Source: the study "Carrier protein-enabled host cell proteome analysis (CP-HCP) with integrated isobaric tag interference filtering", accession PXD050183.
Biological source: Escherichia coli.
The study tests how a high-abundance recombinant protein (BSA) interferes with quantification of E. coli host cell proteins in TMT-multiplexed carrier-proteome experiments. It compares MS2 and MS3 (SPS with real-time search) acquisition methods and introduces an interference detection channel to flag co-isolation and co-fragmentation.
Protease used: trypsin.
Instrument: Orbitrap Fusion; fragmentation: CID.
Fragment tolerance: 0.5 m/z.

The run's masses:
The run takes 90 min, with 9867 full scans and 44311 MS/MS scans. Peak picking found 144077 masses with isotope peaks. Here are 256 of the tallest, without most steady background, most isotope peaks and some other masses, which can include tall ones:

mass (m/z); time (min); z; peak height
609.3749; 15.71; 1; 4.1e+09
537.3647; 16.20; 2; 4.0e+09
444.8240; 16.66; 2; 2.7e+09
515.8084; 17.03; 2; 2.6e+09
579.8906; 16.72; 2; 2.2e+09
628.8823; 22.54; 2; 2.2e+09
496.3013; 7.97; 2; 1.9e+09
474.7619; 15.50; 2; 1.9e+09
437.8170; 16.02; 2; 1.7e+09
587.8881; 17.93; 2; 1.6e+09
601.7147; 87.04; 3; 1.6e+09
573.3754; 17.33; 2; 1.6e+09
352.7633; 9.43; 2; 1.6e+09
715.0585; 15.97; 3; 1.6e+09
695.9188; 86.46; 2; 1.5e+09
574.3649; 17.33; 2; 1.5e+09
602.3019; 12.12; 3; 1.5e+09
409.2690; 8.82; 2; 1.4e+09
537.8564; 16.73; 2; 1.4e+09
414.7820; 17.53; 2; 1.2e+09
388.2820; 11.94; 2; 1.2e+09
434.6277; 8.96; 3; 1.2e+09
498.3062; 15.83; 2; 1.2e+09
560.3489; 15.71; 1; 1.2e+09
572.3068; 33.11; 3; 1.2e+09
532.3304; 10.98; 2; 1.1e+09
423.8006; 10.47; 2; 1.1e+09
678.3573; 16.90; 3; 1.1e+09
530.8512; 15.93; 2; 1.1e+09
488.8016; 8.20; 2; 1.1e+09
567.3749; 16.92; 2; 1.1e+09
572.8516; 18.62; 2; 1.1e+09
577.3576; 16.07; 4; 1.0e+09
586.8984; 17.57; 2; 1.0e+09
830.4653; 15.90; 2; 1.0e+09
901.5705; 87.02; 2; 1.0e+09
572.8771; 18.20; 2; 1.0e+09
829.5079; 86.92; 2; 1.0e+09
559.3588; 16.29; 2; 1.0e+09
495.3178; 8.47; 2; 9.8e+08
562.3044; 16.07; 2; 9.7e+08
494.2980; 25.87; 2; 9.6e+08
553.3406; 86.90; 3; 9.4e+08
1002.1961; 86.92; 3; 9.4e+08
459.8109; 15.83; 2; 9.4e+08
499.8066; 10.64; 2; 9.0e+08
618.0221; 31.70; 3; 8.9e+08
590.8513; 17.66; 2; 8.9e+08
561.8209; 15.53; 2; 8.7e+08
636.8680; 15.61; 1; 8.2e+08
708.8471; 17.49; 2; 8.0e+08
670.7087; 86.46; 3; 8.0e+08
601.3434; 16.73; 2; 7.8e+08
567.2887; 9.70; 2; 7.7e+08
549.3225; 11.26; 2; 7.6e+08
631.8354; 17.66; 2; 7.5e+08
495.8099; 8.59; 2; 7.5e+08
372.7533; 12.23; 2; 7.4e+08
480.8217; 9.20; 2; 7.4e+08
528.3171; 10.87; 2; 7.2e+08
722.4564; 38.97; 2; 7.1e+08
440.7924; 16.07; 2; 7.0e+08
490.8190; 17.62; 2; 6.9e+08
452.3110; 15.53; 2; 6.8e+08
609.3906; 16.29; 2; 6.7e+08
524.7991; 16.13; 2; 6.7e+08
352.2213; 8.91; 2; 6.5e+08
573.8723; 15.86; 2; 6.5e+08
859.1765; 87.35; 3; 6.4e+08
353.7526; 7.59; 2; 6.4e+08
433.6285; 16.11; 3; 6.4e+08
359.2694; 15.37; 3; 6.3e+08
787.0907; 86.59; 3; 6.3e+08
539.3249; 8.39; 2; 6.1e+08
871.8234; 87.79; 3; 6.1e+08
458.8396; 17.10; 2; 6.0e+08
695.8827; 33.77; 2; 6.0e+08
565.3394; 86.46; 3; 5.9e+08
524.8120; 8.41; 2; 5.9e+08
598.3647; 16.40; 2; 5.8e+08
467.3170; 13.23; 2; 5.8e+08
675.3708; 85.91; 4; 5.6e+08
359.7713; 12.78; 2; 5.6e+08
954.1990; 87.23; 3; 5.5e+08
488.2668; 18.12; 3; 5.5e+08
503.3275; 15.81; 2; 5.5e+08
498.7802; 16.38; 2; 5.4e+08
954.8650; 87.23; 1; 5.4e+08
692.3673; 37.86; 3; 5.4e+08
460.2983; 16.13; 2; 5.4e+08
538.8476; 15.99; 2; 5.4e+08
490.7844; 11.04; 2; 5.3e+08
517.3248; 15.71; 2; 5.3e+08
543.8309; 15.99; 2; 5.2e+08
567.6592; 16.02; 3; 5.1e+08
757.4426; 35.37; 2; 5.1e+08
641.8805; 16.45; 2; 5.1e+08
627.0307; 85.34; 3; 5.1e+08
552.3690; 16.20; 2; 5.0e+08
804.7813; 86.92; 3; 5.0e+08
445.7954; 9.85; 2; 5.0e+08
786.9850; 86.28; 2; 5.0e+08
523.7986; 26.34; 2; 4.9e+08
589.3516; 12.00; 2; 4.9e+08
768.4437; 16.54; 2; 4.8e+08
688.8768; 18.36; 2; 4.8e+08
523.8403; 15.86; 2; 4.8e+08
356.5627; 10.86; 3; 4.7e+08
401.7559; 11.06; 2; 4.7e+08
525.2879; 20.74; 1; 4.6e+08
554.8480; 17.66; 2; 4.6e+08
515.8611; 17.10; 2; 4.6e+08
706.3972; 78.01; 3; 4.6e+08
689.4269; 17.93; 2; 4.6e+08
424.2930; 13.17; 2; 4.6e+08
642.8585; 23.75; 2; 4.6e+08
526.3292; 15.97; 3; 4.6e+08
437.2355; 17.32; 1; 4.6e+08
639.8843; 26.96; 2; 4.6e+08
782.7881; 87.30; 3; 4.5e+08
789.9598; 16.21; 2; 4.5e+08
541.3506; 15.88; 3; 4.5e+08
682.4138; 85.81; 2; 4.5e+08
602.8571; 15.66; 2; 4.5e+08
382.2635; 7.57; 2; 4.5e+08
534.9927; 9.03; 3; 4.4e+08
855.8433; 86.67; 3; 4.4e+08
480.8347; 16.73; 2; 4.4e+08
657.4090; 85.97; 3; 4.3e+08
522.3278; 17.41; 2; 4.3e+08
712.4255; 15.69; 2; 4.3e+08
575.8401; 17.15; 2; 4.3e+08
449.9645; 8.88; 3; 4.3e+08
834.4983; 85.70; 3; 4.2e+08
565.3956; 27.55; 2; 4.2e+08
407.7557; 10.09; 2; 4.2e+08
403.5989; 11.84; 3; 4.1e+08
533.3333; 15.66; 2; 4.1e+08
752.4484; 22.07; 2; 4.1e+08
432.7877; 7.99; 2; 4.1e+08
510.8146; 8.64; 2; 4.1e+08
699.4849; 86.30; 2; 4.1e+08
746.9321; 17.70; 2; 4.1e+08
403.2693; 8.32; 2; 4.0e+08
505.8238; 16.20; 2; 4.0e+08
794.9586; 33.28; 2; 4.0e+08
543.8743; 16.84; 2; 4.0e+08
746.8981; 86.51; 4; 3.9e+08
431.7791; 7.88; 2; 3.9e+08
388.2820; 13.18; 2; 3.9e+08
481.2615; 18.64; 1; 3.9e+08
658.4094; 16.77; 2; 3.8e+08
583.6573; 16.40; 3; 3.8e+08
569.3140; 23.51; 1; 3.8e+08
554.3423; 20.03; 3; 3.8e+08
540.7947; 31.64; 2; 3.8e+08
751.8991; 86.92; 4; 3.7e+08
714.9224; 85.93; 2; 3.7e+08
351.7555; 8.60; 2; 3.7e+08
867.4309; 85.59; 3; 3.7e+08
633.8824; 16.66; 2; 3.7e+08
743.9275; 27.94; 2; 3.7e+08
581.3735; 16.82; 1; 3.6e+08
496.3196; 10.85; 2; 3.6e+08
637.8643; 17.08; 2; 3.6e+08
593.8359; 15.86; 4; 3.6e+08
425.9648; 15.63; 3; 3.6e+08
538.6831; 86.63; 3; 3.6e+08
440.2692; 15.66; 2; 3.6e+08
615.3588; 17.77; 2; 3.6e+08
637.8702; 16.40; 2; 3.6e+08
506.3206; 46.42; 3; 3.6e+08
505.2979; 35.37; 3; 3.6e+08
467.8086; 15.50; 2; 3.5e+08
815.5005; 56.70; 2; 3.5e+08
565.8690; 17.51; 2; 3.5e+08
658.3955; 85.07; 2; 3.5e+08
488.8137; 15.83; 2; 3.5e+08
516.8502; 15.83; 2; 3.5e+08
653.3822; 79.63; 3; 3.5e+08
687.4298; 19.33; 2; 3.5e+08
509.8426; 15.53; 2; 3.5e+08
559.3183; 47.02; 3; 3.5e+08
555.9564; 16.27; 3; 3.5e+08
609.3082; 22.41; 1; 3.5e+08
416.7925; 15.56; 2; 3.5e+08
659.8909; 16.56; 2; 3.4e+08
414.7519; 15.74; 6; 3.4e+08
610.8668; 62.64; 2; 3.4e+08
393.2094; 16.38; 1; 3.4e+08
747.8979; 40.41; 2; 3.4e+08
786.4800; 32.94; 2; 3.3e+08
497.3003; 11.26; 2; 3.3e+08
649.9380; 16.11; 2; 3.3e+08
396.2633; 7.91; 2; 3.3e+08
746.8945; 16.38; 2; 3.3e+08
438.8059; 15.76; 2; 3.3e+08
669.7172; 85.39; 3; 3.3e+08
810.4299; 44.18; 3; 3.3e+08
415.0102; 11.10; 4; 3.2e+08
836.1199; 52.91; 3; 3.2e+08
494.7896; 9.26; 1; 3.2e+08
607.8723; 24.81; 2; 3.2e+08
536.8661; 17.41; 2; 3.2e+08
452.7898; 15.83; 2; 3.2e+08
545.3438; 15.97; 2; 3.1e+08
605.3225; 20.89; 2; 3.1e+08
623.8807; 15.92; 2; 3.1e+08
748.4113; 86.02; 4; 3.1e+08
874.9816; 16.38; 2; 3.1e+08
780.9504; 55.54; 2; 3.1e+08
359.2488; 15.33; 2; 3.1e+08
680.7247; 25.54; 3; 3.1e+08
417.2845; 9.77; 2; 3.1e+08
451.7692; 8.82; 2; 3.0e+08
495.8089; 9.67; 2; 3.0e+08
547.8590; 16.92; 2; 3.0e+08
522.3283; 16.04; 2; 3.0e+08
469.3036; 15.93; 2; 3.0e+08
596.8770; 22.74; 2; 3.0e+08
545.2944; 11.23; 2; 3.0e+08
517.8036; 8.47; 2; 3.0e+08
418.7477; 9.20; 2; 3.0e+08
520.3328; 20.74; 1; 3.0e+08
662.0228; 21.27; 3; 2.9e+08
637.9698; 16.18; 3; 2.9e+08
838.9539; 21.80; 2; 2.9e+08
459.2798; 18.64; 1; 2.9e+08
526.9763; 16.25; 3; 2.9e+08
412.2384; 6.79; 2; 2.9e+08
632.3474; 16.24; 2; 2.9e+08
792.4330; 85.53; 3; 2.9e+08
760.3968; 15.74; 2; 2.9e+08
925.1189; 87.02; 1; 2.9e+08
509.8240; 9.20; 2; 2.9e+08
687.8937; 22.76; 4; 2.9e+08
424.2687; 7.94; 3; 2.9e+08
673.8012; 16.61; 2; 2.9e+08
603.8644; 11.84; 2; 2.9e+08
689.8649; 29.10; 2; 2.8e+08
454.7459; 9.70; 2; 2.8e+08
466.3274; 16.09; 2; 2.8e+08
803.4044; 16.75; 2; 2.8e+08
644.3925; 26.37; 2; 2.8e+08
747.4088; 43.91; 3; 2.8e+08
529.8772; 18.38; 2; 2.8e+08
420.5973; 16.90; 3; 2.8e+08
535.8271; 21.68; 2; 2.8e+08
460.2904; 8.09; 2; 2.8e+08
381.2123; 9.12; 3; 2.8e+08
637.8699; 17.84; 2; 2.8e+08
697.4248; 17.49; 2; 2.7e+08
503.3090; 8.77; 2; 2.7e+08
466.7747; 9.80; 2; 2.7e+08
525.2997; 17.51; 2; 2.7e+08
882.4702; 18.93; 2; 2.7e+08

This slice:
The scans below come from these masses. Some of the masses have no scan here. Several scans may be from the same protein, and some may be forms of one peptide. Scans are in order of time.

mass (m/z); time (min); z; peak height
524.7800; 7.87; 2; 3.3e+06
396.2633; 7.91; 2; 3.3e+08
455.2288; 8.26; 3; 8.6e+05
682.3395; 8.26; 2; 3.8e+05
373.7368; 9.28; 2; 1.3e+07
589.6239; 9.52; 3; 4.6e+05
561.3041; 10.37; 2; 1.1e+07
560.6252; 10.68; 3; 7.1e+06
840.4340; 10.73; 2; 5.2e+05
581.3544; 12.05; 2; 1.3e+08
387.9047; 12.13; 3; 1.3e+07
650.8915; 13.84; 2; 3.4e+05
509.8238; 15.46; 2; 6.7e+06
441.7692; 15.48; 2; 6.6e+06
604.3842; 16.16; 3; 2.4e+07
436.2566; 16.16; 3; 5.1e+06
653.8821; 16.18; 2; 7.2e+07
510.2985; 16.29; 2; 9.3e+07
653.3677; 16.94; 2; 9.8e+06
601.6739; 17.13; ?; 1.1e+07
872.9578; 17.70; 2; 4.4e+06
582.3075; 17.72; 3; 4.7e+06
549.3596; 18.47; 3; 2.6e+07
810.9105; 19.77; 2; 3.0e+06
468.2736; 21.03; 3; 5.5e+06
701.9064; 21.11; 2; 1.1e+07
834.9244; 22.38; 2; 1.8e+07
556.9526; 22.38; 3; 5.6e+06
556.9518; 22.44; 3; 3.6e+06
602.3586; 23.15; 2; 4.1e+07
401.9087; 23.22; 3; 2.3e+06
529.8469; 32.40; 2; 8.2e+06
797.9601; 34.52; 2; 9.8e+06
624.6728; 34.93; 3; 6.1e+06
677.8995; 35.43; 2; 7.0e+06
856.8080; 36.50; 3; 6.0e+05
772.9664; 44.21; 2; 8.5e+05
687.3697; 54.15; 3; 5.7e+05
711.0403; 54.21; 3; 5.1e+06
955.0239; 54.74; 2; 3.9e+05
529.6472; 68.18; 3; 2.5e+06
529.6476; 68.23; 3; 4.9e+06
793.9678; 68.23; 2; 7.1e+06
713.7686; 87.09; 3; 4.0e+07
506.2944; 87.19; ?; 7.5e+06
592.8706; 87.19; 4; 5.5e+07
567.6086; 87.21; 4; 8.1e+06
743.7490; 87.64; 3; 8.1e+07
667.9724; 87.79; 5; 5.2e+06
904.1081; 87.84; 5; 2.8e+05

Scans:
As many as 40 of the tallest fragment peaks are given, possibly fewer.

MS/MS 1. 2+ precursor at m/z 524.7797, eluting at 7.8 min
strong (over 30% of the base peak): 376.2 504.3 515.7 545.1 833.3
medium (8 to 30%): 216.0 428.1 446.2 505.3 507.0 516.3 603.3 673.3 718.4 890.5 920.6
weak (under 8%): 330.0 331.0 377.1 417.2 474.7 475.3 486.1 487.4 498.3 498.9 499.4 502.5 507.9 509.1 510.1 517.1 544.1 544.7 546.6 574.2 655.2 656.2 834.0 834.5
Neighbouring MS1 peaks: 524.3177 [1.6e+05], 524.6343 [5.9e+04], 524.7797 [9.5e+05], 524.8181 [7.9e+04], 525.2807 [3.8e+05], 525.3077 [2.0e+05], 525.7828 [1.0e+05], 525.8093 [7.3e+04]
Best candidate: SQDDVQK[TMT6plex]
Certainty: 98%
Identified fragments:
- y1, 376.2
- y2, 504.3
- y3, 603.3
- y4, 718.4
- y5, 833.3
- y5++, 417.2
- b2, 216.0
- b3, 331.0
- b4, 446.2
- b5, 545.1
- b6, 673.3
- y2-H2O, 486.1
- b4-H2O, 428.1
- b6-H2O, 655.2
- precursor-H2O++, 515.7
- y1 isotope, 377.1
- y2 isotope, 505.3

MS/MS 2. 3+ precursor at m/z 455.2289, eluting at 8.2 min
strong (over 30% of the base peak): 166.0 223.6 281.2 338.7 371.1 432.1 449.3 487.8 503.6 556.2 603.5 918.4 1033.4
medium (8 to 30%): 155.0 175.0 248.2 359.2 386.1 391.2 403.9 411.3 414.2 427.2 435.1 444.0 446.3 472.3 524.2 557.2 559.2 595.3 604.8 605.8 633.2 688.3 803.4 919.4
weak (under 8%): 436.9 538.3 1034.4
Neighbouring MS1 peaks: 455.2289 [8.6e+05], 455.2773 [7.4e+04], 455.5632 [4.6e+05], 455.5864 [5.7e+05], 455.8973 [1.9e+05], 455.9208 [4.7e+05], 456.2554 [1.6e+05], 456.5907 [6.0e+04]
Best candidate: [TMT6plex]-EISEDDDRR
Certainty: 99%
Identified fragments:
- y1, 175.0
- y2++, 166.0
- y3, 446.3
- y3++, 223.6
- y4++, 281.2
- y5++, 338.7
- y8++, 503.6
- b1, 359.2
- b2, 472.3
- b3, 559.2
- b4, 688.3
- b5, 803.4
- b6, 918.4
- b7, 1033.4
- b8++, 595.3
- precursor-H2O+++, 449.3
- b6 isotope, 919.4
- b7 isotope, 1034.4

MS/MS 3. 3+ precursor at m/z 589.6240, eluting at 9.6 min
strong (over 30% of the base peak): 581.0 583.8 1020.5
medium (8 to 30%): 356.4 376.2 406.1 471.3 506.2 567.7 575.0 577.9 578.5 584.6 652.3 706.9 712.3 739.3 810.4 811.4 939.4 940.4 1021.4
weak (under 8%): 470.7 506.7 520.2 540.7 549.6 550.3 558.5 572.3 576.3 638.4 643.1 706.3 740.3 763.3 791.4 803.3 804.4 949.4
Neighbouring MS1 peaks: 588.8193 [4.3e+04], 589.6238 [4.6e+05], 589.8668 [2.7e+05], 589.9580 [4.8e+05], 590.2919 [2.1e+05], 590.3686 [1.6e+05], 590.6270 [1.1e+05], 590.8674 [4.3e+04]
Best candidate: none found

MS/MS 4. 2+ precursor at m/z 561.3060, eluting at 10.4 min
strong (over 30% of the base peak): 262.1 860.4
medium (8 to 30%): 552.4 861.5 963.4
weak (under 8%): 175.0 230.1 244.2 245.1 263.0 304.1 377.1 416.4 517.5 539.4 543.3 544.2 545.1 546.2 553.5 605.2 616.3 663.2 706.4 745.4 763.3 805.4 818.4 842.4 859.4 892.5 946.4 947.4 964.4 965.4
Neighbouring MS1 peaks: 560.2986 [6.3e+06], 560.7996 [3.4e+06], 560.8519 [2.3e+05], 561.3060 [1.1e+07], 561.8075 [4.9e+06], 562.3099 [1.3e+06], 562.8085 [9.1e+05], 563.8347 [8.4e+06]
Best candidate: [TMT6plex]-SVTVEDSR
Certainty: 99%
Identified fragments:
- y1, 175.0
- y2, 262.1
- y3, 377.1
- b4, 616.3
- b5, 745.4
- b6, 860.4
- b7, 947.4
- y2-NH3, 245.1
- precursor-H2O++, 552.4
- b6 isotope, 861.5

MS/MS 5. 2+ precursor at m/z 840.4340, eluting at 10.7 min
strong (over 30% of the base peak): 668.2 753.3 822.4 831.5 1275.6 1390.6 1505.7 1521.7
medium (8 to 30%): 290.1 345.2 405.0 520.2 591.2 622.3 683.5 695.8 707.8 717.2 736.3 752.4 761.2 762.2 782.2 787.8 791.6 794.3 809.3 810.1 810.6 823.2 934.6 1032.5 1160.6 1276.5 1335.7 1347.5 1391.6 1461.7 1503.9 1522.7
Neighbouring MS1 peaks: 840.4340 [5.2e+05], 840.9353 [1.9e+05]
Best candidate: [TMT6plex]-DK[TMT6plex]EISEDDDR
Certainty: 99%
Identified fragments:
- y2, 290.1
- y3, 405.0
- y4, 520.2
- y6, 736.3
- y9, 1335.7
- y9++, 668.2
- b1, 345.2
- b6, 1160.6
- b7, 1275.6
- b8, 1390.6
- b8++, 695.8
- b9, 1505.7
- b9++, 753.3
- b7 isotope, 1276.5
- b8 isotope, 1391.6

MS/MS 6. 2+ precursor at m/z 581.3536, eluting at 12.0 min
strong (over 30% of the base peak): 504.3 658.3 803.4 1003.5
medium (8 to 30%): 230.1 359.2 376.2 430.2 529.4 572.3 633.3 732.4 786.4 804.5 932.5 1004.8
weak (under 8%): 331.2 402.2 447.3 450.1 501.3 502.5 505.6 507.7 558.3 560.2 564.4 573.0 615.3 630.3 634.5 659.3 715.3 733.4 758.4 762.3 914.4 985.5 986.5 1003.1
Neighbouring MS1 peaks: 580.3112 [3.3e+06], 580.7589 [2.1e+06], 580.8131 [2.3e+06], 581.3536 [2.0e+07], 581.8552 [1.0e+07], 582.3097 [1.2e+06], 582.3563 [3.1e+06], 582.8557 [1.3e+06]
Best candidate: [TMT6plex]-EAVEGAK[TMT6plex]
Certainty: 99%
Identified fragments:
- y1, 376.2
- y2, 447.3
- y3, 504.3
- y4, 633.3
- y5, 732.4
- y6, 803.4
- b1, 359.2
- b2, 430.2
- b3, 529.4
- b4, 658.3
- b5, 715.3
- b6, 786.4
- y4-H2O, 615.3
- a1, 331.2
- a3, 501.3
- a4, 630.3
- a6, 758.4
- precursor-H2O++, 572.3
- y4 isotope, 634.5
- b4 isotope, 659.3
- y5 isotope, 733.4
- y6 isotope, 804.5

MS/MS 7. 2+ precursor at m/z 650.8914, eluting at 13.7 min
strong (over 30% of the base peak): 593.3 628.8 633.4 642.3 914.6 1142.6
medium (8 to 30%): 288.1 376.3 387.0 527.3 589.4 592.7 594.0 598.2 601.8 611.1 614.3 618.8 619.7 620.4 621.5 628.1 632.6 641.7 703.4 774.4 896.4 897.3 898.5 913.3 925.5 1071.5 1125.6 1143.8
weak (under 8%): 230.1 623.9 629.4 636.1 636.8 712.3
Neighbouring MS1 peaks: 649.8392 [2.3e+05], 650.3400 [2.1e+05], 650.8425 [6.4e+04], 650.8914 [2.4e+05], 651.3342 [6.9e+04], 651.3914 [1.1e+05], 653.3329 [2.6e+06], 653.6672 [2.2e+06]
Best candidate: [TMT6plex]-PAEANGGVK[TMT6plex]
Certainty: 65%
Identified fragments:
- y1, 376.3
- y4, 589.4
- y5, 703.4
- y6, 774.4
- b3, 527.3
- b4, 598.2
- b5, 712.3
- b8, 925.5
- precursor-H2O++, 642.3

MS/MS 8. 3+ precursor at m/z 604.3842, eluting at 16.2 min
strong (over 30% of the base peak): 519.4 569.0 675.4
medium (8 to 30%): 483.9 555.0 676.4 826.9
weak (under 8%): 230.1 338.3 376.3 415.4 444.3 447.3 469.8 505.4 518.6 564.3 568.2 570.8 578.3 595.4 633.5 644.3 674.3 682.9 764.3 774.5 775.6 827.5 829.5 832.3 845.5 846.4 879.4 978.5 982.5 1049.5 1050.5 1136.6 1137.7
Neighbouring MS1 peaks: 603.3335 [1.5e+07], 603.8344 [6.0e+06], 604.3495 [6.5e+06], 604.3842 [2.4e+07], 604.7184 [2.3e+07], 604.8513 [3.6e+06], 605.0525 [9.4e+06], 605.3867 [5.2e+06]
Best candidate: [TMT6plex]-K[TMT6plex]LEHAVPMAK[TMT6plex]
Certainty: 99%
Identified fragments:
- y1, 376.3
- y2, 447.3
- y3, 578.3
- y4, 675.4
- y4++, 338.3
- y5, 774.5
- y6, 845.5
- y7, 982.5
- b3, 829.5
- b3++, 415.4
- b4++, 483.9
- b5++, 519.4
- b6, 1136.6
- b6++, 569.0
- y4 isotope, 676.4
- y5 isotope, 775.6
- y6 isotope, 846.4
- b6 isotope, 1137.7

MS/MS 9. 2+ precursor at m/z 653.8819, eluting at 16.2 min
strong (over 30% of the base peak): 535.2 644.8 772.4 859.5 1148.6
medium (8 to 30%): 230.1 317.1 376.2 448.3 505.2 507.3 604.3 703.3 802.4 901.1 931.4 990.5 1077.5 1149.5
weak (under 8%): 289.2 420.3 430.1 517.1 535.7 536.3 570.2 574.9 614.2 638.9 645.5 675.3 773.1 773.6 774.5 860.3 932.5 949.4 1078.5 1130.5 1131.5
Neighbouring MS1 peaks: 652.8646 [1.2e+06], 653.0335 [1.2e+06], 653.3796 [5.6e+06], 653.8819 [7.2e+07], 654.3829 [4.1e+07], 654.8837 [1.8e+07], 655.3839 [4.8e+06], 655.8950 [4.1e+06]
Best candidate: [TMT6plex]-SMSPAVEK[TMT6plex]
Certainty: 99%
Identified fragments:
- y1, 376.2
- y2, 505.2
- y3, 604.3
- y5, 772.4
- y6, 859.5
- y7, 990.5
- b1, 317.1
- b2, 448.3
- b3, 535.2
- b5, 703.3
- b6, 802.4
- b7, 931.4
- b2-H2O, 430.1
- b4-H2O, 614.2
- a1, 289.2
- a2, 420.3
- a3, 507.3
- precursor-H2O++, 644.8
- b7 isotope, 932.5

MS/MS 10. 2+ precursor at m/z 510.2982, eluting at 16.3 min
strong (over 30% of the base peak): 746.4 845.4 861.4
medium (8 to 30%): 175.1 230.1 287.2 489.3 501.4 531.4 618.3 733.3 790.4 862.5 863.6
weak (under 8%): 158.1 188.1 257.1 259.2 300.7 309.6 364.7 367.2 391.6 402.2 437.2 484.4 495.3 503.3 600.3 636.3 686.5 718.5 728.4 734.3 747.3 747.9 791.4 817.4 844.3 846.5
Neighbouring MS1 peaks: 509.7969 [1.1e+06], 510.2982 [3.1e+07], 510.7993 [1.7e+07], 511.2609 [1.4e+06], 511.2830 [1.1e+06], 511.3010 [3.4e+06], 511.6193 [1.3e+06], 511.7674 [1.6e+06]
Best candidate: [TMT6plex]-GPFSQVR
Certainty: 99%
Identified fragments:
- y1, 175.1
- y3, 402.2
- y4, 489.3
- y5, 636.3
- y6, 733.3
- b1, 287.2
- b3, 531.4
- b4, 618.3
- b5, 746.4
- b6, 845.4
- y1-NH3, 158.1
- y2-NH3, 257.1
- b4-H2O, 600.3
- b5-H2O, 728.4
- a1, 259.2
- a3, 503.3
- a5, 718.5
- a6, 817.4
- precursor-H2O++, 501.4
- y6 isotope, 734.3
- b5 isotope, 747.3
- b6 isotope, 846.5

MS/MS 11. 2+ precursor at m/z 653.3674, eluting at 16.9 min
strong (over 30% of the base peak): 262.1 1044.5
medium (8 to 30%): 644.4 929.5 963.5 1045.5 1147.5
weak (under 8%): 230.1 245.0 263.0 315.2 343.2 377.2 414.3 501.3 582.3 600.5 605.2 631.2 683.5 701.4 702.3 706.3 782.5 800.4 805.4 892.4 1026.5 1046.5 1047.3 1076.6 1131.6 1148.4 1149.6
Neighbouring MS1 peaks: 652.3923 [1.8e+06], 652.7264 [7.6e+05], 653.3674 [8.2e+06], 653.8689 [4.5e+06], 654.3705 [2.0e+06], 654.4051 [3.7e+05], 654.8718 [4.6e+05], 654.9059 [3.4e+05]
Relative to scan 4, this peptide measures about 184.12 Da heavier. The peaks in common include scan 4's y2 and y3. Moved by the same mass: scan 4's b4 to 800.4 (b6 here), b5 to 929.5 (b7 here), b6 to 1044.5 (b8 here), b7 to 1131.6 (b9 here).
Best candidate: [TMT6plex]-LASVTVEDSR
Certainty: 99%
Identified fragments:
- y2, 262.1
- y3, 377.2
- y6, 706.3
- y7, 805.4
- y8, 892.4
- y9, 963.5
- b1, 343.2
- b2, 414.3
- b3, 501.3
- b4, 600.5
- b5, 701.4
- b6, 800.4
- b7, 929.5
- b8, 1044.5
- b9, 1131.6
- b5-H2O, 683.5
- b6-H2O, 782.5
- b8-H2O, 1026.5
- a1, 315.2
- precursor-H2O++, 644.4
- b5 isotope, 702.3
- b8 isotope, 1045.5

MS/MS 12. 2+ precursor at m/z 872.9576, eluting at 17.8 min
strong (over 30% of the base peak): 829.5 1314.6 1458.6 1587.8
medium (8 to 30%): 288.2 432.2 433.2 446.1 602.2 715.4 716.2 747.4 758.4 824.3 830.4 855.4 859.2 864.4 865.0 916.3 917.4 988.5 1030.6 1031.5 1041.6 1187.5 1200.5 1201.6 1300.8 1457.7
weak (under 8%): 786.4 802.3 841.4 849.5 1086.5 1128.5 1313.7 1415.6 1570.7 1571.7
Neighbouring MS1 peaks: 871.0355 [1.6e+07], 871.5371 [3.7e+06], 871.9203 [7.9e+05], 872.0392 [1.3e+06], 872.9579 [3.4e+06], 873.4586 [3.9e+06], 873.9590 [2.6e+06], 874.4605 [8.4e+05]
Best candidate: [TMT6plex]-SDLGLNPNSAGSDIR
Certainty: 99%
Identified fragments:
- y2, 288.2
- y9, 916.3
- y10, 1030.6
- y12, 1200.5
- y13, 1313.7
- b2, 432.2
- b4, 602.2
- b5, 715.4
- b6, 829.5
- b13, 1457.7
- b14, 1570.7
- y8-NH3, 802.3
- b2 isotope, 433.2
- b14 isotope, 1571.7

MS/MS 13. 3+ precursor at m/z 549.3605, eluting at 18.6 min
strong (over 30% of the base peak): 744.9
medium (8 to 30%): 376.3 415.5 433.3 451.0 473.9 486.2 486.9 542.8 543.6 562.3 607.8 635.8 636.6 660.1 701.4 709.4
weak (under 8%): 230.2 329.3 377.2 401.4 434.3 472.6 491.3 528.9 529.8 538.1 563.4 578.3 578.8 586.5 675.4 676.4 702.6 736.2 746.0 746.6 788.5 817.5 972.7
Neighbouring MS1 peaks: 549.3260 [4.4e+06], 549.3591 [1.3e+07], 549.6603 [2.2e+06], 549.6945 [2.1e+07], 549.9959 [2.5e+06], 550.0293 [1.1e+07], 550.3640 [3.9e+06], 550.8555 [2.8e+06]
Best candidate: [TMT6plex]-K[TMT6plex]IEAALADK[TMT6plex]
Certainty: 99%
Identified fragments:
- y1, 376.3
- y2, 491.3
- y3, 562.3
- y4, 675.4
- y5, 746.6
- y6, 817.5
- y7++, 473.9
- b3++, 415.5
- b4++, 451.0
- b5++, 486.2
- b6++, 542.8
- b7++, 578.3
- b8++, 635.8
- y4-H2O++, 329.3
- precursor-H2O+++, 543.6
- y1 isotope, 377.2
- y3 isotope, 563.4
- y4 isotope, 676.4

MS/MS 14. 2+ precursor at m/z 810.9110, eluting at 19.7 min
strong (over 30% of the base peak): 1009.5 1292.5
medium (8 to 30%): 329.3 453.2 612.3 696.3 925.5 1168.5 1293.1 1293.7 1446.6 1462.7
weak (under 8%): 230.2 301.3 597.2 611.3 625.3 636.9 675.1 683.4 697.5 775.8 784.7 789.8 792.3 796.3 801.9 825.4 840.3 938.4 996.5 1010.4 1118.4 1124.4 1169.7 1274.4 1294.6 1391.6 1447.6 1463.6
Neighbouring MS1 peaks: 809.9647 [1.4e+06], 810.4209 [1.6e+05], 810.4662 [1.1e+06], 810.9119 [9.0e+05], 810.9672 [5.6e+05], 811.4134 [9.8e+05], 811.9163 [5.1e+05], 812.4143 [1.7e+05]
Best candidate: [TMT6plex]-VPADALEAGDYDR
Certainty: 99%
Identified fragments:
- y3, 453.2
- y5, 625.3
- y6, 696.3
- y7, 825.4
- y8, 938.4
- y9, 1009.5
- y10, 1124.4
- y12, 1292.5
- b1, 329.3
- b4, 612.3
- b5, 683.4
- b6, 796.3
- b7, 925.5
- b8, 996.5
- b10, 1168.5
- b12, 1446.6
- a1, 301.3
- precursor-H2O++, 801.9
- y9 isotope, 1010.4
- b10 isotope, 1169.7
- b12 isotope, 1447.6

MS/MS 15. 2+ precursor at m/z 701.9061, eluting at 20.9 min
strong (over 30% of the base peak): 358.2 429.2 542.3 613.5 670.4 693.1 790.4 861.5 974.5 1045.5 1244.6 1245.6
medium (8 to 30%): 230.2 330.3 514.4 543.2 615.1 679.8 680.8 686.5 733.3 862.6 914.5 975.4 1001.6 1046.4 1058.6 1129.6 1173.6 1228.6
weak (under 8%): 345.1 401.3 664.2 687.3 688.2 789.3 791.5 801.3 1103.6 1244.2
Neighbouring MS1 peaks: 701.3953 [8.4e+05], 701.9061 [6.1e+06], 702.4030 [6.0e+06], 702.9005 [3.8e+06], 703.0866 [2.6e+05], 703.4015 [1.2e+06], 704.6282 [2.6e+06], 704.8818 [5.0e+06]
Compared with scan 10, this peptide measures about 383.22 Da heavier. Recurring here: scan 10's y6. Shifted by that mass: that scan's b1 to 670.4 (b5 here), b3 to 914.5 (b7 here), b4 to 1001.6 (b8 here), b5 to 1129.6 (b9 here), b6 to 1228.6 (b10 here).
Best candidate: [TMT6plex]-QAIAGPFSQVR
Certainty: 99%
Identified fragments:
- y6, 733.3
- y7, 790.4
- y8, 861.5
- y9, 974.5
- y10, 1045.5
- b1, 358.2
- b2, 429.2
- b3, 542.3
- b4, 613.5
- b5, 670.4
- b7, 914.5
- b8, 1001.6
- b9, 1129.6
- b10, 1228.6
- a1, 330.3
- a2, 401.3
- a3 or y10-H2O++, 514.4
- precursor-H2O++, 693.1
- b3 isotope, 543.2
- y7 isotope, 791.5
- y8 isotope, 862.6
- y9 isotope, 975.4
- y10 isotope, 1046.4

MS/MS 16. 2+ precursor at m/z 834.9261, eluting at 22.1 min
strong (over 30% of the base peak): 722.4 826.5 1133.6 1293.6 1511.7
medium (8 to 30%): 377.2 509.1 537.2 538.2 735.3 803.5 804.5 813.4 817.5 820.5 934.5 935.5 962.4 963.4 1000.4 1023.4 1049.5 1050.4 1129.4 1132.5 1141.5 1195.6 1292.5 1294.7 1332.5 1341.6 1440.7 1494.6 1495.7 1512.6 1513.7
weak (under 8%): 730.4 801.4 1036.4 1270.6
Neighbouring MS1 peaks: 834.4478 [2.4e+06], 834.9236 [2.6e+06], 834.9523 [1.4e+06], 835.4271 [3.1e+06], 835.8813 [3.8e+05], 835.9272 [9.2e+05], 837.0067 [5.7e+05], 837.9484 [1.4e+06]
Best candidate: [TMT6plex]-FC[Carbamidomethyl]PTGGISPANYR
Certainty: 99%
Identified fragments:
- y7, 820.5
- y9, 934.5
- y11, 1132.5
- y12, 1292.5
- b1, 377.2
- b2, 537.2
- b4, 735.3
- b7, 962.4
- b8, 1049.5
- b12, 1494.6
- y7-NH3, 803.5
- a2 or y10-H2O++, 509.1
- b12 isotope, 1495.7

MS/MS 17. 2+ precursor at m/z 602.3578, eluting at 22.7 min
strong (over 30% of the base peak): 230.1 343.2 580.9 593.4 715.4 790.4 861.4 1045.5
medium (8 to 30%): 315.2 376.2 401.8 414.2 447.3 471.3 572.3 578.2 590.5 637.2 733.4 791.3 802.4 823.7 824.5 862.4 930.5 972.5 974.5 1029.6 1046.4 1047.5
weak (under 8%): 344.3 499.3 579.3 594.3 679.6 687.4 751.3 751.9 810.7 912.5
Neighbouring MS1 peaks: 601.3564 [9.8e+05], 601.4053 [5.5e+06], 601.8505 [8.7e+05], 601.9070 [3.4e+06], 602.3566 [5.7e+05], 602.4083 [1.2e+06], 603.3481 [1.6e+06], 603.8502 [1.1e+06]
Compared with scan 10, the neutral mass is about 184.12 Da heavier. Shared peaks include that scan's y6. Shifted by that mass: that scan's b1 to 471.3 (b3 here), b3 to 715.4 (b5 here), b4 to 802.4 (b6 here), b5 to 930.5 (b7 here), b6 to 1029.6 (b8 here).
Best candidate: [TMT6plex]-IAGPFSQVR
Certainty: 99%
Identified fragments:
- y6, 733.4
- y7, 790.4
- y8, 861.4
- b1, 343.2
- b2, 414.2
- b3, 471.3
- b5, 715.4
- b6, 802.4
- b7, 930.5
- b8, 1029.6
- b7-H2O, 912.5
- a1, 315.2
- a5, 687.4
- precursor-H2O++, 593.4
- y7 isotope, 791.3
- y8 isotope, 862.4

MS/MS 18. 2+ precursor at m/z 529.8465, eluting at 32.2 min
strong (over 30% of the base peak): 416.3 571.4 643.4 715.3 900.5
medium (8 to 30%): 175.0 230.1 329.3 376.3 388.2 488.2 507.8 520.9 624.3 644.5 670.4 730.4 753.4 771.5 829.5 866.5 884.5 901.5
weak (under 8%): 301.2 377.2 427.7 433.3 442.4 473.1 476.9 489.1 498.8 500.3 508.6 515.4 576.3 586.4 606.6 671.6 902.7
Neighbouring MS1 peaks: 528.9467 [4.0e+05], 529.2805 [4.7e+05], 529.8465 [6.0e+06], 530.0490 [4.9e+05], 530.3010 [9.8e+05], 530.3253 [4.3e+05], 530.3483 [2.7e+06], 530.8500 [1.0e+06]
Best candidate: [TMT6plex]-VLEVTLR
Certainty: 99%
Identified fragments:
- y1, 175.0
- y4, 488.2
- y6, 730.4
- b1, 329.3
- b2, 442.4
- b3, 571.4
- b4, 670.4
- b5, 771.5
- b6, 884.5
- b5-H2O, 753.4
- b6-H2O, 866.5
- a1, 301.2
- precursor-H2O++, 520.9
- y4 isotope, 489.1
- b4 isotope, 671.6

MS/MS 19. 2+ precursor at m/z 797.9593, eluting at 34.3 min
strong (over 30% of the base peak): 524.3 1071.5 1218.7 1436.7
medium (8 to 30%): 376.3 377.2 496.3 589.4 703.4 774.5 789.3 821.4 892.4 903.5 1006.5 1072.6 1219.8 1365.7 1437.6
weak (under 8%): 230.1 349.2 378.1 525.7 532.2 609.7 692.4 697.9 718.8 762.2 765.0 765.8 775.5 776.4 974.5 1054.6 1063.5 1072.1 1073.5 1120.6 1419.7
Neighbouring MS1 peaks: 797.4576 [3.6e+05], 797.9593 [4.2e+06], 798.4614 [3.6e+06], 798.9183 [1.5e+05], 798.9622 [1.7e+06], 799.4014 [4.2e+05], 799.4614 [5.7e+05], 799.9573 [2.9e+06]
Best candidate: [TMT6plex]-FFPAEANGGVK[TMT6plex]
Certainty: 99%
Identified fragments:
- y1, 376.3
- y4, 589.4
- y5, 703.4
- y6, 774.5
- y7, 903.5
- y8, 974.5
- y9, 1071.5
- y10, 1218.7
- y10++, 609.7
- b1, 377.2
- b2, 524.3
- b4, 692.4
- b5, 821.4
- b6, 892.4
- b7, 1006.5
- b8, 1063.5
- b9, 1120.6
- y9-NH3, 1054.6
- a1, 349.2
- a2, 496.3
- b1 isotope, 378.1
- y6 isotope, 775.5
- y10 isotope, 1219.8

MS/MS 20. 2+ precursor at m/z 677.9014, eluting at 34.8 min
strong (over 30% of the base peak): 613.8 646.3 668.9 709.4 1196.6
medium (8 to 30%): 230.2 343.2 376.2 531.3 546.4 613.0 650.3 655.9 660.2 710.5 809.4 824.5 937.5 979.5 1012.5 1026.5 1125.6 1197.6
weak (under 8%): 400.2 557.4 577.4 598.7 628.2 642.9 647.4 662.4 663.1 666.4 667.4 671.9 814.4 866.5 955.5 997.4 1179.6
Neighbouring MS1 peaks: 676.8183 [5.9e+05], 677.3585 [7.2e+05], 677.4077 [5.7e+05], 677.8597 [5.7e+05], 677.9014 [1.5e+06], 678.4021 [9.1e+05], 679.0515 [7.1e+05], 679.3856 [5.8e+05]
Best candidate: [TMT6plex]-LGMDYGLK[TMT6plex]
Certainty: 99%
Identified fragments:
- y1, 376.2
- y3, 546.4
- y4, 709.4
- y5, 824.5
- y6, 955.5
- y7, 1012.5
- b1, 343.2
- b2, 400.2
- b3, 531.3
- b4, 646.3
- b5, 809.4
- b6, 866.5
- b7, 979.5
- y6-H2O, 937.5
- b4-H2O, 628.2
- precursor-H2O++, 668.9
- b4 isotope, 647.4
- y4 isotope, 710.5

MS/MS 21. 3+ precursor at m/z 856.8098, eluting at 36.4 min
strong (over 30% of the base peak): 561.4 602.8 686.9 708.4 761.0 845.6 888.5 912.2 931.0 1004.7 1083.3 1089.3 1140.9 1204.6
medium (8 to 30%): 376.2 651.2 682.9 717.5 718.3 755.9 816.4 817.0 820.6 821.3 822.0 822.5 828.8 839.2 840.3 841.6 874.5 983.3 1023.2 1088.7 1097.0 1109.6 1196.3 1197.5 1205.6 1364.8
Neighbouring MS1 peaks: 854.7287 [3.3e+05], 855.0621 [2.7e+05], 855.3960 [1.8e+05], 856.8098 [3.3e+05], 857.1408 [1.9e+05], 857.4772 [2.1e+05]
Best candidate: [TMT6plex]-SK[TMT6plex]VDMANPASC[Carbamidomethyl]QLFGQK[TMT6plex]
Certainty: 99%
Identified fragments:
- y1, 376.2
- y3, 561.4
- y4, 708.4
- y7, 1109.6
- y10, 1364.8
- y10++, 682.9
- b4, 888.5
- b7, 1204.6
- b7++, 602.8
- b8++, 651.2
- b9++, 686.9
- b12++, 874.5
- b13++, 931.0
- b14++, 1004.7
- b16++, 1097.0
- b7 isotope, 1205.6

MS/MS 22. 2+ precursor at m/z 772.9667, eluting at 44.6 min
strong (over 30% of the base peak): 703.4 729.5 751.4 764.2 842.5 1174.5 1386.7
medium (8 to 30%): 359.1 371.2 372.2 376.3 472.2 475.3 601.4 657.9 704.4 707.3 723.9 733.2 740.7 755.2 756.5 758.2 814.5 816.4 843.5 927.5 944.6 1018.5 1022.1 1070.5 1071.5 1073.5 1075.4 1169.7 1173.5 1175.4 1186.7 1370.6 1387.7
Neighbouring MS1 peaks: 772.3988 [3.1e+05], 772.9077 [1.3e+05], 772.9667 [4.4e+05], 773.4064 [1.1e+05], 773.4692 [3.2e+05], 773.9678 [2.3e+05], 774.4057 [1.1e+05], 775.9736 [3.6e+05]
Best candidate: [TMT6plex]-EIEQLPMVK[TMT6plex]
Certainty: 99%
Identified fragments:
- y1, 376.3
- y2, 475.3
- y4, 703.4
- y5, 816.4
- y6, 944.6
- y7, 1073.5
- y8, 1186.7
- b1, 359.1
- b2, 472.2
- b3, 601.4
- b4, 729.5
- b5, 842.5
- b7, 1070.5
- b8, 1169.7
- y6-NH3, 927.5
- a5, 814.5
- precursor-H2O++, 764.2
- y4 isotope, 704.4
- b5 isotope, 843.5

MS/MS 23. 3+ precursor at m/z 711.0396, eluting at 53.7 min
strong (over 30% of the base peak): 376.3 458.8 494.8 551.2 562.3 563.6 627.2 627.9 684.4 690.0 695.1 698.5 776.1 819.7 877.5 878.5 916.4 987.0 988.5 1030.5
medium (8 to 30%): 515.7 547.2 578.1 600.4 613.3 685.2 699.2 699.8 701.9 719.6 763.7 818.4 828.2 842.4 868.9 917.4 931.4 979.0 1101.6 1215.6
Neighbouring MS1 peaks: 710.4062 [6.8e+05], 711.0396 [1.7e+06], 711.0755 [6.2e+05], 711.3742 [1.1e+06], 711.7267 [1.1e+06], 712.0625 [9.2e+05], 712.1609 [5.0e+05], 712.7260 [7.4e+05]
Relative to scan 12, the neutral mass is about 386.20 Da heavier. Recurring here: scan 12's y9 and y10. Shifted by that mass: scan 12's b2 to 818.4 (b6 here), b4 to 988.5 (b8 here), b5 to 1101.6 (b9 here), b6 to 1215.6 (b10 here).
Best candidate: [TMT6plex]-AIMASDLGLNPNSAGSDIR
Certainty: 90%
Identified fragments:
- y5, 547.2
- y9, 916.4
- y9++, 458.8
- y10, 1030.5
- y10++, 515.7
- b6, 818.4
- b7, 931.4
- b8, 988.5
- b9, 1101.6
- b9++, 551.2
- b10, 1215.6
- b18++, 979.0
- y9 isotope, 917.4

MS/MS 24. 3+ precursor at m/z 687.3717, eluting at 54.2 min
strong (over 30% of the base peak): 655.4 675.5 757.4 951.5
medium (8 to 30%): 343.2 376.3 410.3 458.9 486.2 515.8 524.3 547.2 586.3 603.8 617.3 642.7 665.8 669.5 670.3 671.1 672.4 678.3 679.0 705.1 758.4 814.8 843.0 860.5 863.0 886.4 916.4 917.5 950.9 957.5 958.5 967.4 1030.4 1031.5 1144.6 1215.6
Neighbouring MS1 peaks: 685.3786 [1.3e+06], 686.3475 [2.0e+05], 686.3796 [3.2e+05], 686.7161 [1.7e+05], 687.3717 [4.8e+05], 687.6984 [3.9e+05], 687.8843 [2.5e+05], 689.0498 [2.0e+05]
Compared with scan 23, this peptide measures about 71.00 Da lighter. Shared peaks include that scan's y5, y9, y9++ and y10++. Shifted by that mass: that scan's b7 to 860.5 (b6 here), b10 to 1144.6 (b9 here).
Best candidate: [TMT6plex]-IMASDLGLNPNSAGSDIR
Certainty: 90%
Identified fragments:
- y5, 547.2
- y8++, 410.3
- y9, 916.4
- y9++, 458.9
- y10++, 515.8
- b1, 343.2
- b6, 860.5
- b9, 1144.6
- b11++, 678.3
- b13++, 757.4
- b11-H2O++, 669.5
- y10 or b8, 1030.4

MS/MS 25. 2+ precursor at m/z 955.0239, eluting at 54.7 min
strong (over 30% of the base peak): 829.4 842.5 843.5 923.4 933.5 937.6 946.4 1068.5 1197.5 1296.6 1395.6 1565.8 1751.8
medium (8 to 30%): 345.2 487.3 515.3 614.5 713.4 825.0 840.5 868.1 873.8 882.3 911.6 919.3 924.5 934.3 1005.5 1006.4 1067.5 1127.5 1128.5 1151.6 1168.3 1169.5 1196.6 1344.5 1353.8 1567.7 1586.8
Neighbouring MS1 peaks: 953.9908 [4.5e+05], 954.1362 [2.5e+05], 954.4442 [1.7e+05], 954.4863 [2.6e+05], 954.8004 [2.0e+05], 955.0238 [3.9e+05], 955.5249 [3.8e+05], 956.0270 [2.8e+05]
Best candidate: [TMT6plex]-DGIVVEYYGTPTPLR
Certainty: 99%
Identified fragments:
- y9, 1067.5
- y10, 1196.6
- b1, 345.2
- b3, 515.3
- b4, 614.5
- b5, 713.4
- b6, 842.5
- b7, 1005.5
- a3, 487.3
- precursor-H2O++, 946.4
- b7 isotope, 1006.4

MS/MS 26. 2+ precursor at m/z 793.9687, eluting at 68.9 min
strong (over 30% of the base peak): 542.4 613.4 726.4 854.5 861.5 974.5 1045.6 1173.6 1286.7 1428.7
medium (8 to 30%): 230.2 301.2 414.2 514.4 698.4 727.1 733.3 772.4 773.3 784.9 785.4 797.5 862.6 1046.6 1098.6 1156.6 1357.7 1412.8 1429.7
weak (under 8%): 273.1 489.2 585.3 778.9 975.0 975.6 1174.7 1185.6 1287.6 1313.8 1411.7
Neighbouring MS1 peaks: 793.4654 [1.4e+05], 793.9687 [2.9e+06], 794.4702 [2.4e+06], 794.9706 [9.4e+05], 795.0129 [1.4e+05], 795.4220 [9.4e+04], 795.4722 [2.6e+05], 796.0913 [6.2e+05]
Relative to scan 15, this peptide measures about 184.13 Da heavier. Recurring here: scan 15's y6, y8, y9 and y10. Moved by the same mass: scan 15's b1 to 542.4 (b3 here), b2 to 613.4 (b4 here), b3 to 726.4 (b5 here), b4 to 797.5 (b6 here), b5 to 854.5 (b7 here).
Best candidate: [TMT6plex]-ALQAIAGPFSQVR
Certainty: 99%
Identified fragments:
- y4, 489.2
- y6, 733.3
- y8, 861.5
- y9, 974.5
- y10, 1045.6
- y11, 1173.6
- y12, 1286.7
- b1, 301.2
- b2, 414.2
- b3, 542.4
- b4, 613.4
- b5, 726.4
- b6, 797.5
- b7, 854.5
- b9, 1098.6
- b10, 1185.6
- b11, 1313.8
- b12, 1412.8
- y7-H2O, 772.4
- y7-NH3, 773.3
- y11-NH3, 1156.6
- a1, 273.1
- a4, 585.3
- a5, 698.4
- a3 or y10-H2O++, 514.4
- precursor-H2O++, 784.9
- y8 isotope, 862.6
- y10 isotope, 1046.6
- y11 isotope, 1174.7
- y12 isotope, 1287.6

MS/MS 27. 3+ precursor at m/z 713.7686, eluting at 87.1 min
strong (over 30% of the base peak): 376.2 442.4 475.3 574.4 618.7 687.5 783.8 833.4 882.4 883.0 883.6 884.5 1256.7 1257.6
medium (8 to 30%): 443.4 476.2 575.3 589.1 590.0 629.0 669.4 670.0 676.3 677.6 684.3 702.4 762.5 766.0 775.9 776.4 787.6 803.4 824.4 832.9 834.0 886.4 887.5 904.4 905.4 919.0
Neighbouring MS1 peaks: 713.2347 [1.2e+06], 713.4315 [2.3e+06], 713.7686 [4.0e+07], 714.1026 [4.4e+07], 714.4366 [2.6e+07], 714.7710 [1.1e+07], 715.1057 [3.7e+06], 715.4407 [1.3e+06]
Best candidate: TSAESILTTGPVVPVIVVK[TMT6plex]
Certainty: 99%
Identified fragments:
- y1, 376.2
- y2, 475.3
- y3, 574.4
- y4, 687.5
- y6, 883.6
- y6++, 442.4
- y9++, 590.0
- y10++, 618.7
- y13++, 776.4
- b7, 702.4
- b8, 803.4
- b9, 904.4
- b13, 1256.7
- b13++, 629.0
- b14++, 677.6
- b16++, 783.8
- b17++, 833.4
- b18++, 883.0
- b7-H2O, 684.3
- y11++ or y4-H2O, 669.4
- y6 isotope, 884.5
- b13 isotope, 1257.6

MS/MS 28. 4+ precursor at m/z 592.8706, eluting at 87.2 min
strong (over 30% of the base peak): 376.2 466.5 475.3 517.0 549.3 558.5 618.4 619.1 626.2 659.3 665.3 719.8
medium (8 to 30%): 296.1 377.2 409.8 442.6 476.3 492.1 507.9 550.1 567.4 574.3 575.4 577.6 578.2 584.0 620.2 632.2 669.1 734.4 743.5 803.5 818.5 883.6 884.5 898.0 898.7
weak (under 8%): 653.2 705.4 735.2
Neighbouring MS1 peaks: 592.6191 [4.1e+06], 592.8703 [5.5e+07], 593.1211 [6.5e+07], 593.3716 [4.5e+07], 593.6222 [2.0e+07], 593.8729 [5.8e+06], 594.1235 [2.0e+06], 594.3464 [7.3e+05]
Against scan 27, the neutral mass is about 229.17 Da heavier. Shared peaks include that scan's y1, y2, y3, y6 and y10++. Shifted by that mass, divided by the ion's charge: scan 27's b13++ to 743.5, b16++ to 898.0.
Best candidate: [TMT6plex]-TSAESILTTGPVVPVIVVK[TMT6plex]
Certainty: 99%
Identified fragments:
- y1, 376.2
- y2, 475.3
- y3, 574.3
- y6, 883.6
- y7++, 492.1
- y10++, 618.4
- y11++, 669.1
- y12++, 719.8
- b5, 705.4
- b6, 818.5
- b6++, 409.8
- b9++, 567.4
- b13++, 743.5
- b16++, 898.0
- b9-H2O++, 558.5
- b13-H2O++, 734.4
- y1 isotope, 377.2
- y2 isotope, 476.3
- y3 isotope, 575.4
- y6 isotope, 884.5

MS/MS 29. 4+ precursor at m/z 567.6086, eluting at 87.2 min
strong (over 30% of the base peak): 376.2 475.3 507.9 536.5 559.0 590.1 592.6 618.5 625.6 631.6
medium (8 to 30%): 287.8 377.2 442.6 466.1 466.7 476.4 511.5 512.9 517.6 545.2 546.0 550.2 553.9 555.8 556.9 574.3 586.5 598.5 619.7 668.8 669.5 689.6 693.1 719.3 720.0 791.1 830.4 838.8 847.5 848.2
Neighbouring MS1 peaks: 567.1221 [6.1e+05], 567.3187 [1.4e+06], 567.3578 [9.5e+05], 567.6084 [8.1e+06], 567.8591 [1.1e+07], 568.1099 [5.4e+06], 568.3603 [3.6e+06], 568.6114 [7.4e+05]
Against scan 28, the neutral mass is about 101.05 Da lighter. Shared peaks include scan 28's y1, y2, y3, y10++, y11++ and y12++. Shifted by that mass, divided by the ion's charge: scan 28's b13++ to 693.1 (b12++ here), b16++ to 847.5 (b15++ here).
Best candidate: [TMT6plex]-SAESILTTGPVVPVIVVK[TMT6plex]
Certainty: 99%
Identified fragments:
- y1, 376.2
- y2, 475.3
- y3, 574.3
- y3++, 287.8
- y6++, 442.6
- y9++, 590.1
- y10++, 618.5
- y11++, 668.8
- y12++, 719.3
- b6, 830.4
- b9++, 545.2
- b12++, 693.1
- b14++, 791.1
- b15++, 847.5
- b9-H2O++, 536.5
- y1 isotope, 377.2
- y2 isotope, 476.4

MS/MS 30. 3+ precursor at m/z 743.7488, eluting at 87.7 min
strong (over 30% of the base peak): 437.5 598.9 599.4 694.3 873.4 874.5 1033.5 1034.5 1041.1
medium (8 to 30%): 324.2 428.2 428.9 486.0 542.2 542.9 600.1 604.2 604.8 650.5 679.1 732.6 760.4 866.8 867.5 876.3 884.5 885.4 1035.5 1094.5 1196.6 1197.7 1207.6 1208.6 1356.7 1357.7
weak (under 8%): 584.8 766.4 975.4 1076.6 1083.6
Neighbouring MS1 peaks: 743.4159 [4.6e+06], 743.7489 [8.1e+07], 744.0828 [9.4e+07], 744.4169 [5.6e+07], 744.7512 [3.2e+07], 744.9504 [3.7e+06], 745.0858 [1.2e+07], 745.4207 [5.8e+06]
Best candidate: [TMT6plex]-AATEGTIPLIPGISTVSELM
Certainty: 90%
Identified fragments:
- y6, 679.1
- y7, 766.4
- y10, 1033.5
- y13, 1356.7
- b6, 760.4
- b7, 873.4
- b7++, 437.5
- b8++, 486.0
- b9, 1083.6
- b9++, 542.2
- b10, 1196.6
- b10++, 598.9
- b13++, 732.6
- b16++, 876.3
- b7 isotope, 874.5
- y10 isotope, 1034.5
- b10 isotope, 1197.7

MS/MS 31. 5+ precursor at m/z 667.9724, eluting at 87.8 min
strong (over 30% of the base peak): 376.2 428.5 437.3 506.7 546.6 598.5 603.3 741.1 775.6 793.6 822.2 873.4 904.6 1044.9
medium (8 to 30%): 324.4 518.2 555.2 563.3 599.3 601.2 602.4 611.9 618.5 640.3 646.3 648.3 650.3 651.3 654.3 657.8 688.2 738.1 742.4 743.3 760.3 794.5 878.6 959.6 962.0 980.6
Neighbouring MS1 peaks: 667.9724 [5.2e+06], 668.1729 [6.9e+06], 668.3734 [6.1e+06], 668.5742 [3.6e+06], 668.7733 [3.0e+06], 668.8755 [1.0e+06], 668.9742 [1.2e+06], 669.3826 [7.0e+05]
Best candidate: [TMT6plex]-AATEGTIPLIPGISTVSELMLGMDYGLK[TMT6plex]
Certainty: 90%
Identified fragments:
- y1, 376.2
- y3, 546.6
- y7++, 506.7
- y8++, 563.3
- y12++, 793.6
- b4, 602.4
- b6, 760.3
- b7, 873.4
- b6-H2O, 742.4

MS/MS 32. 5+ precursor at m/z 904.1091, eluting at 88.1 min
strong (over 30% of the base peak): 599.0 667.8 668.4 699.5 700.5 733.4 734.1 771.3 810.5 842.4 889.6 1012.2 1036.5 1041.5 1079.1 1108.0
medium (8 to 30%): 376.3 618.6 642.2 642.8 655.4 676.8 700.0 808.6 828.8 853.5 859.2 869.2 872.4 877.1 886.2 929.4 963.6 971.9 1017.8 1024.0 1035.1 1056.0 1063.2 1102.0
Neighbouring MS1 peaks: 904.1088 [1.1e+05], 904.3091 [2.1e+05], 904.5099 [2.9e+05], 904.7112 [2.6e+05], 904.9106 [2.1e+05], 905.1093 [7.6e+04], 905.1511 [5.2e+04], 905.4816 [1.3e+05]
Best candidate: [TMT6plex]-EVPEAIVGAGTVLNPQQLAEVTEAGAQFAISPGLTEPLLK[TMT6plex]
Certainty: 90%
Identified fragments:
- y1, 376.3
- y4, 699.5
- y5, 828.8
- y6, 929.4
- y9++, 599.0
- y10++, 642.8
- y14++, 872.4
- y17++, 971.9

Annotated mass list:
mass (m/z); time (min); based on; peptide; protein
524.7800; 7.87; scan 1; SQDDVQK[TMT6plex]; frr
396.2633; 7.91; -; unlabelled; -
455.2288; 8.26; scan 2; [TMT6plex]-EISEDDDRR; frr
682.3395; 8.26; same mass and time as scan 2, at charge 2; [TMT6plex]-EISEDDDRR; frr
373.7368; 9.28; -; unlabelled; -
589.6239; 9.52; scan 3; unlabelled; -
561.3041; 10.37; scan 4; [TMT6plex]-SVTVEDSR; frr
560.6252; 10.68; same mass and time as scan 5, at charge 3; [TMT6plex]-DK[TMT6plex]EISEDDDR; frr
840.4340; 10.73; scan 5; [TMT6plex]-DK[TMT6plex]EISEDDDR; frr
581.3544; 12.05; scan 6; [TMT6plex]-EAVEGAK[TMT6plex]; eda
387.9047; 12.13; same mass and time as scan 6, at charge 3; [TMT6plex]-EAVEGAK[TMT6plex]; eda
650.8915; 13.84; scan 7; [TMT6plex]-PAEANGGVK[TMT6plex] (uncertain); eda, if the peptide is right
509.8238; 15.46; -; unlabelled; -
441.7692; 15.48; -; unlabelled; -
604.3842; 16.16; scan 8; [TMT6plex]-K[TMT6plex]LEHAVPMAK[TMT6plex]; eda
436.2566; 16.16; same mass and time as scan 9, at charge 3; [TMT6plex]-SMSPAVEK[TMT6plex]; frr
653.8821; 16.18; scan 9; [TMT6plex]-SMSPAVEK[TMT6plex]; frr
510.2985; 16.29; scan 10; [TMT6plex]-GPFSQVR; eda
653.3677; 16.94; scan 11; [TMT6plex]-LASVTVEDSR; frr
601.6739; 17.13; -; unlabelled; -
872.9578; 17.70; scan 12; [TMT6plex]-SDLGLNPNSAGSDIR; frr
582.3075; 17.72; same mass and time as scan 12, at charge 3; [TMT6plex]-SDLGLNPNSAGSDIR; frr
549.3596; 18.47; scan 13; [TMT6plex]-K[TMT6plex]IEAALADK[TMT6plex]; frr
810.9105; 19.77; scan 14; [TMT6plex]-VPADALEAGDYDR; eda
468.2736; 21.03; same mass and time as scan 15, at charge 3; [TMT6plex]-QAIAGPFSQVR; eda
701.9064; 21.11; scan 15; [TMT6plex]-QAIAGPFSQVR; eda
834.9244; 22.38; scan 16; [TMT6plex]-FC[Carbamidomethyl]PTGGISPANYR; eda
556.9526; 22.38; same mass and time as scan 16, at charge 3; [TMT6plex]-FC[Carbamidomethyl]PTGGISPANYR; eda
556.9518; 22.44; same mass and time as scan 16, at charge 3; [TMT6plex]-FC[Carbamidomethyl]PTGGISPANYR; eda
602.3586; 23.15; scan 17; [TMT6plex]-IAGPFSQVR; eda
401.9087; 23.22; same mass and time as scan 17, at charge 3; [TMT6plex]-IAGPFSQVR; eda
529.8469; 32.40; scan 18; [TMT6plex]-VLEVTLR; eda
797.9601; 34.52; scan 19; [TMT6plex]-FFPAEANGGVK[TMT6plex]; eda
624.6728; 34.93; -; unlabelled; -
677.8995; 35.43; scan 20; [TMT6plex]-LGMDYGLK[TMT6plex]; eda
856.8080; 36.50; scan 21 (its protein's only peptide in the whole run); [TMT6plex]-SK[TMT6plex]VDMANPASC[Carbamidomethyl]QLFGQK[TMT6plex]; tyrR (rests on one peptide)
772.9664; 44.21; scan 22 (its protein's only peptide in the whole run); [TMT6plex]-EIEQLPMVK[TMT6plex]; treB (rests on one peptide)
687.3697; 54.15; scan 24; [TMT6plex]-IMASDLGLNPNSAGSDIR; frr
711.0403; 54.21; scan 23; [TMT6plex]-AIMASDLGLNPNSAGSDIR; frr
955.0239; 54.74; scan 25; [TMT6plex]-DGIVVEYYGTPTPLR; frr
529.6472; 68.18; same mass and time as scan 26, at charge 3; [TMT6plex]-ALQAIAGPFSQVR; eda
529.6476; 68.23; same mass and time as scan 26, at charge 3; [TMT6plex]-ALQAIAGPFSQVR; eda
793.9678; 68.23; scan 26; [TMT6plex]-ALQAIAGPFSQVR; eda
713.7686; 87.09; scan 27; TSAESILTTGPVVPVIVVK[TMT6plex]; eda
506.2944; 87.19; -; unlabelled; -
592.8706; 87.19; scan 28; [TMT6plex]-TSAESILTTGPVVPVIVVK[TMT6plex]; eda
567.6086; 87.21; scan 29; [TMT6plex]-SAESILTTGPVVPVIVVK[TMT6plex]; eda
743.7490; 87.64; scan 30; [TMT6plex]-AATEGTIPLIPGISTVSELM; eda
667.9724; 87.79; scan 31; [TMT6plex]-AATEGTIPLIPGISTVSELMLGMDYGLK[TMT6plex]; eda
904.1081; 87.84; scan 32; [TMT6plex]-EVPEAIVGAGTVLNPQQLAEVTEAGAQFAISPGLTEPLLK[TMT6plex]; eda

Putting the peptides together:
- Scans 1, 2, 4, 5, 9, 11, 12, 13, 23, 24 and 25: 11 peptides of Ribosome-recycling factor (frr, P0A807). These scans cover residues 38-52, 54-63, 73-99, 145-162 and 170-178 of its 185 residues.
- Scans 6, 8, 10, 14, 15, 16, 17, 18, 19, 20, 26, 27, 28, 29, 30, 31 and 32: 16 peptides of KHG/KDPG aldolase (eda, P0A957). These scans cover residues 6-34, 43-49, 63-130, 134-170, 187-199 and 206-212 of its 213 residues. Scan 7 may belong here too.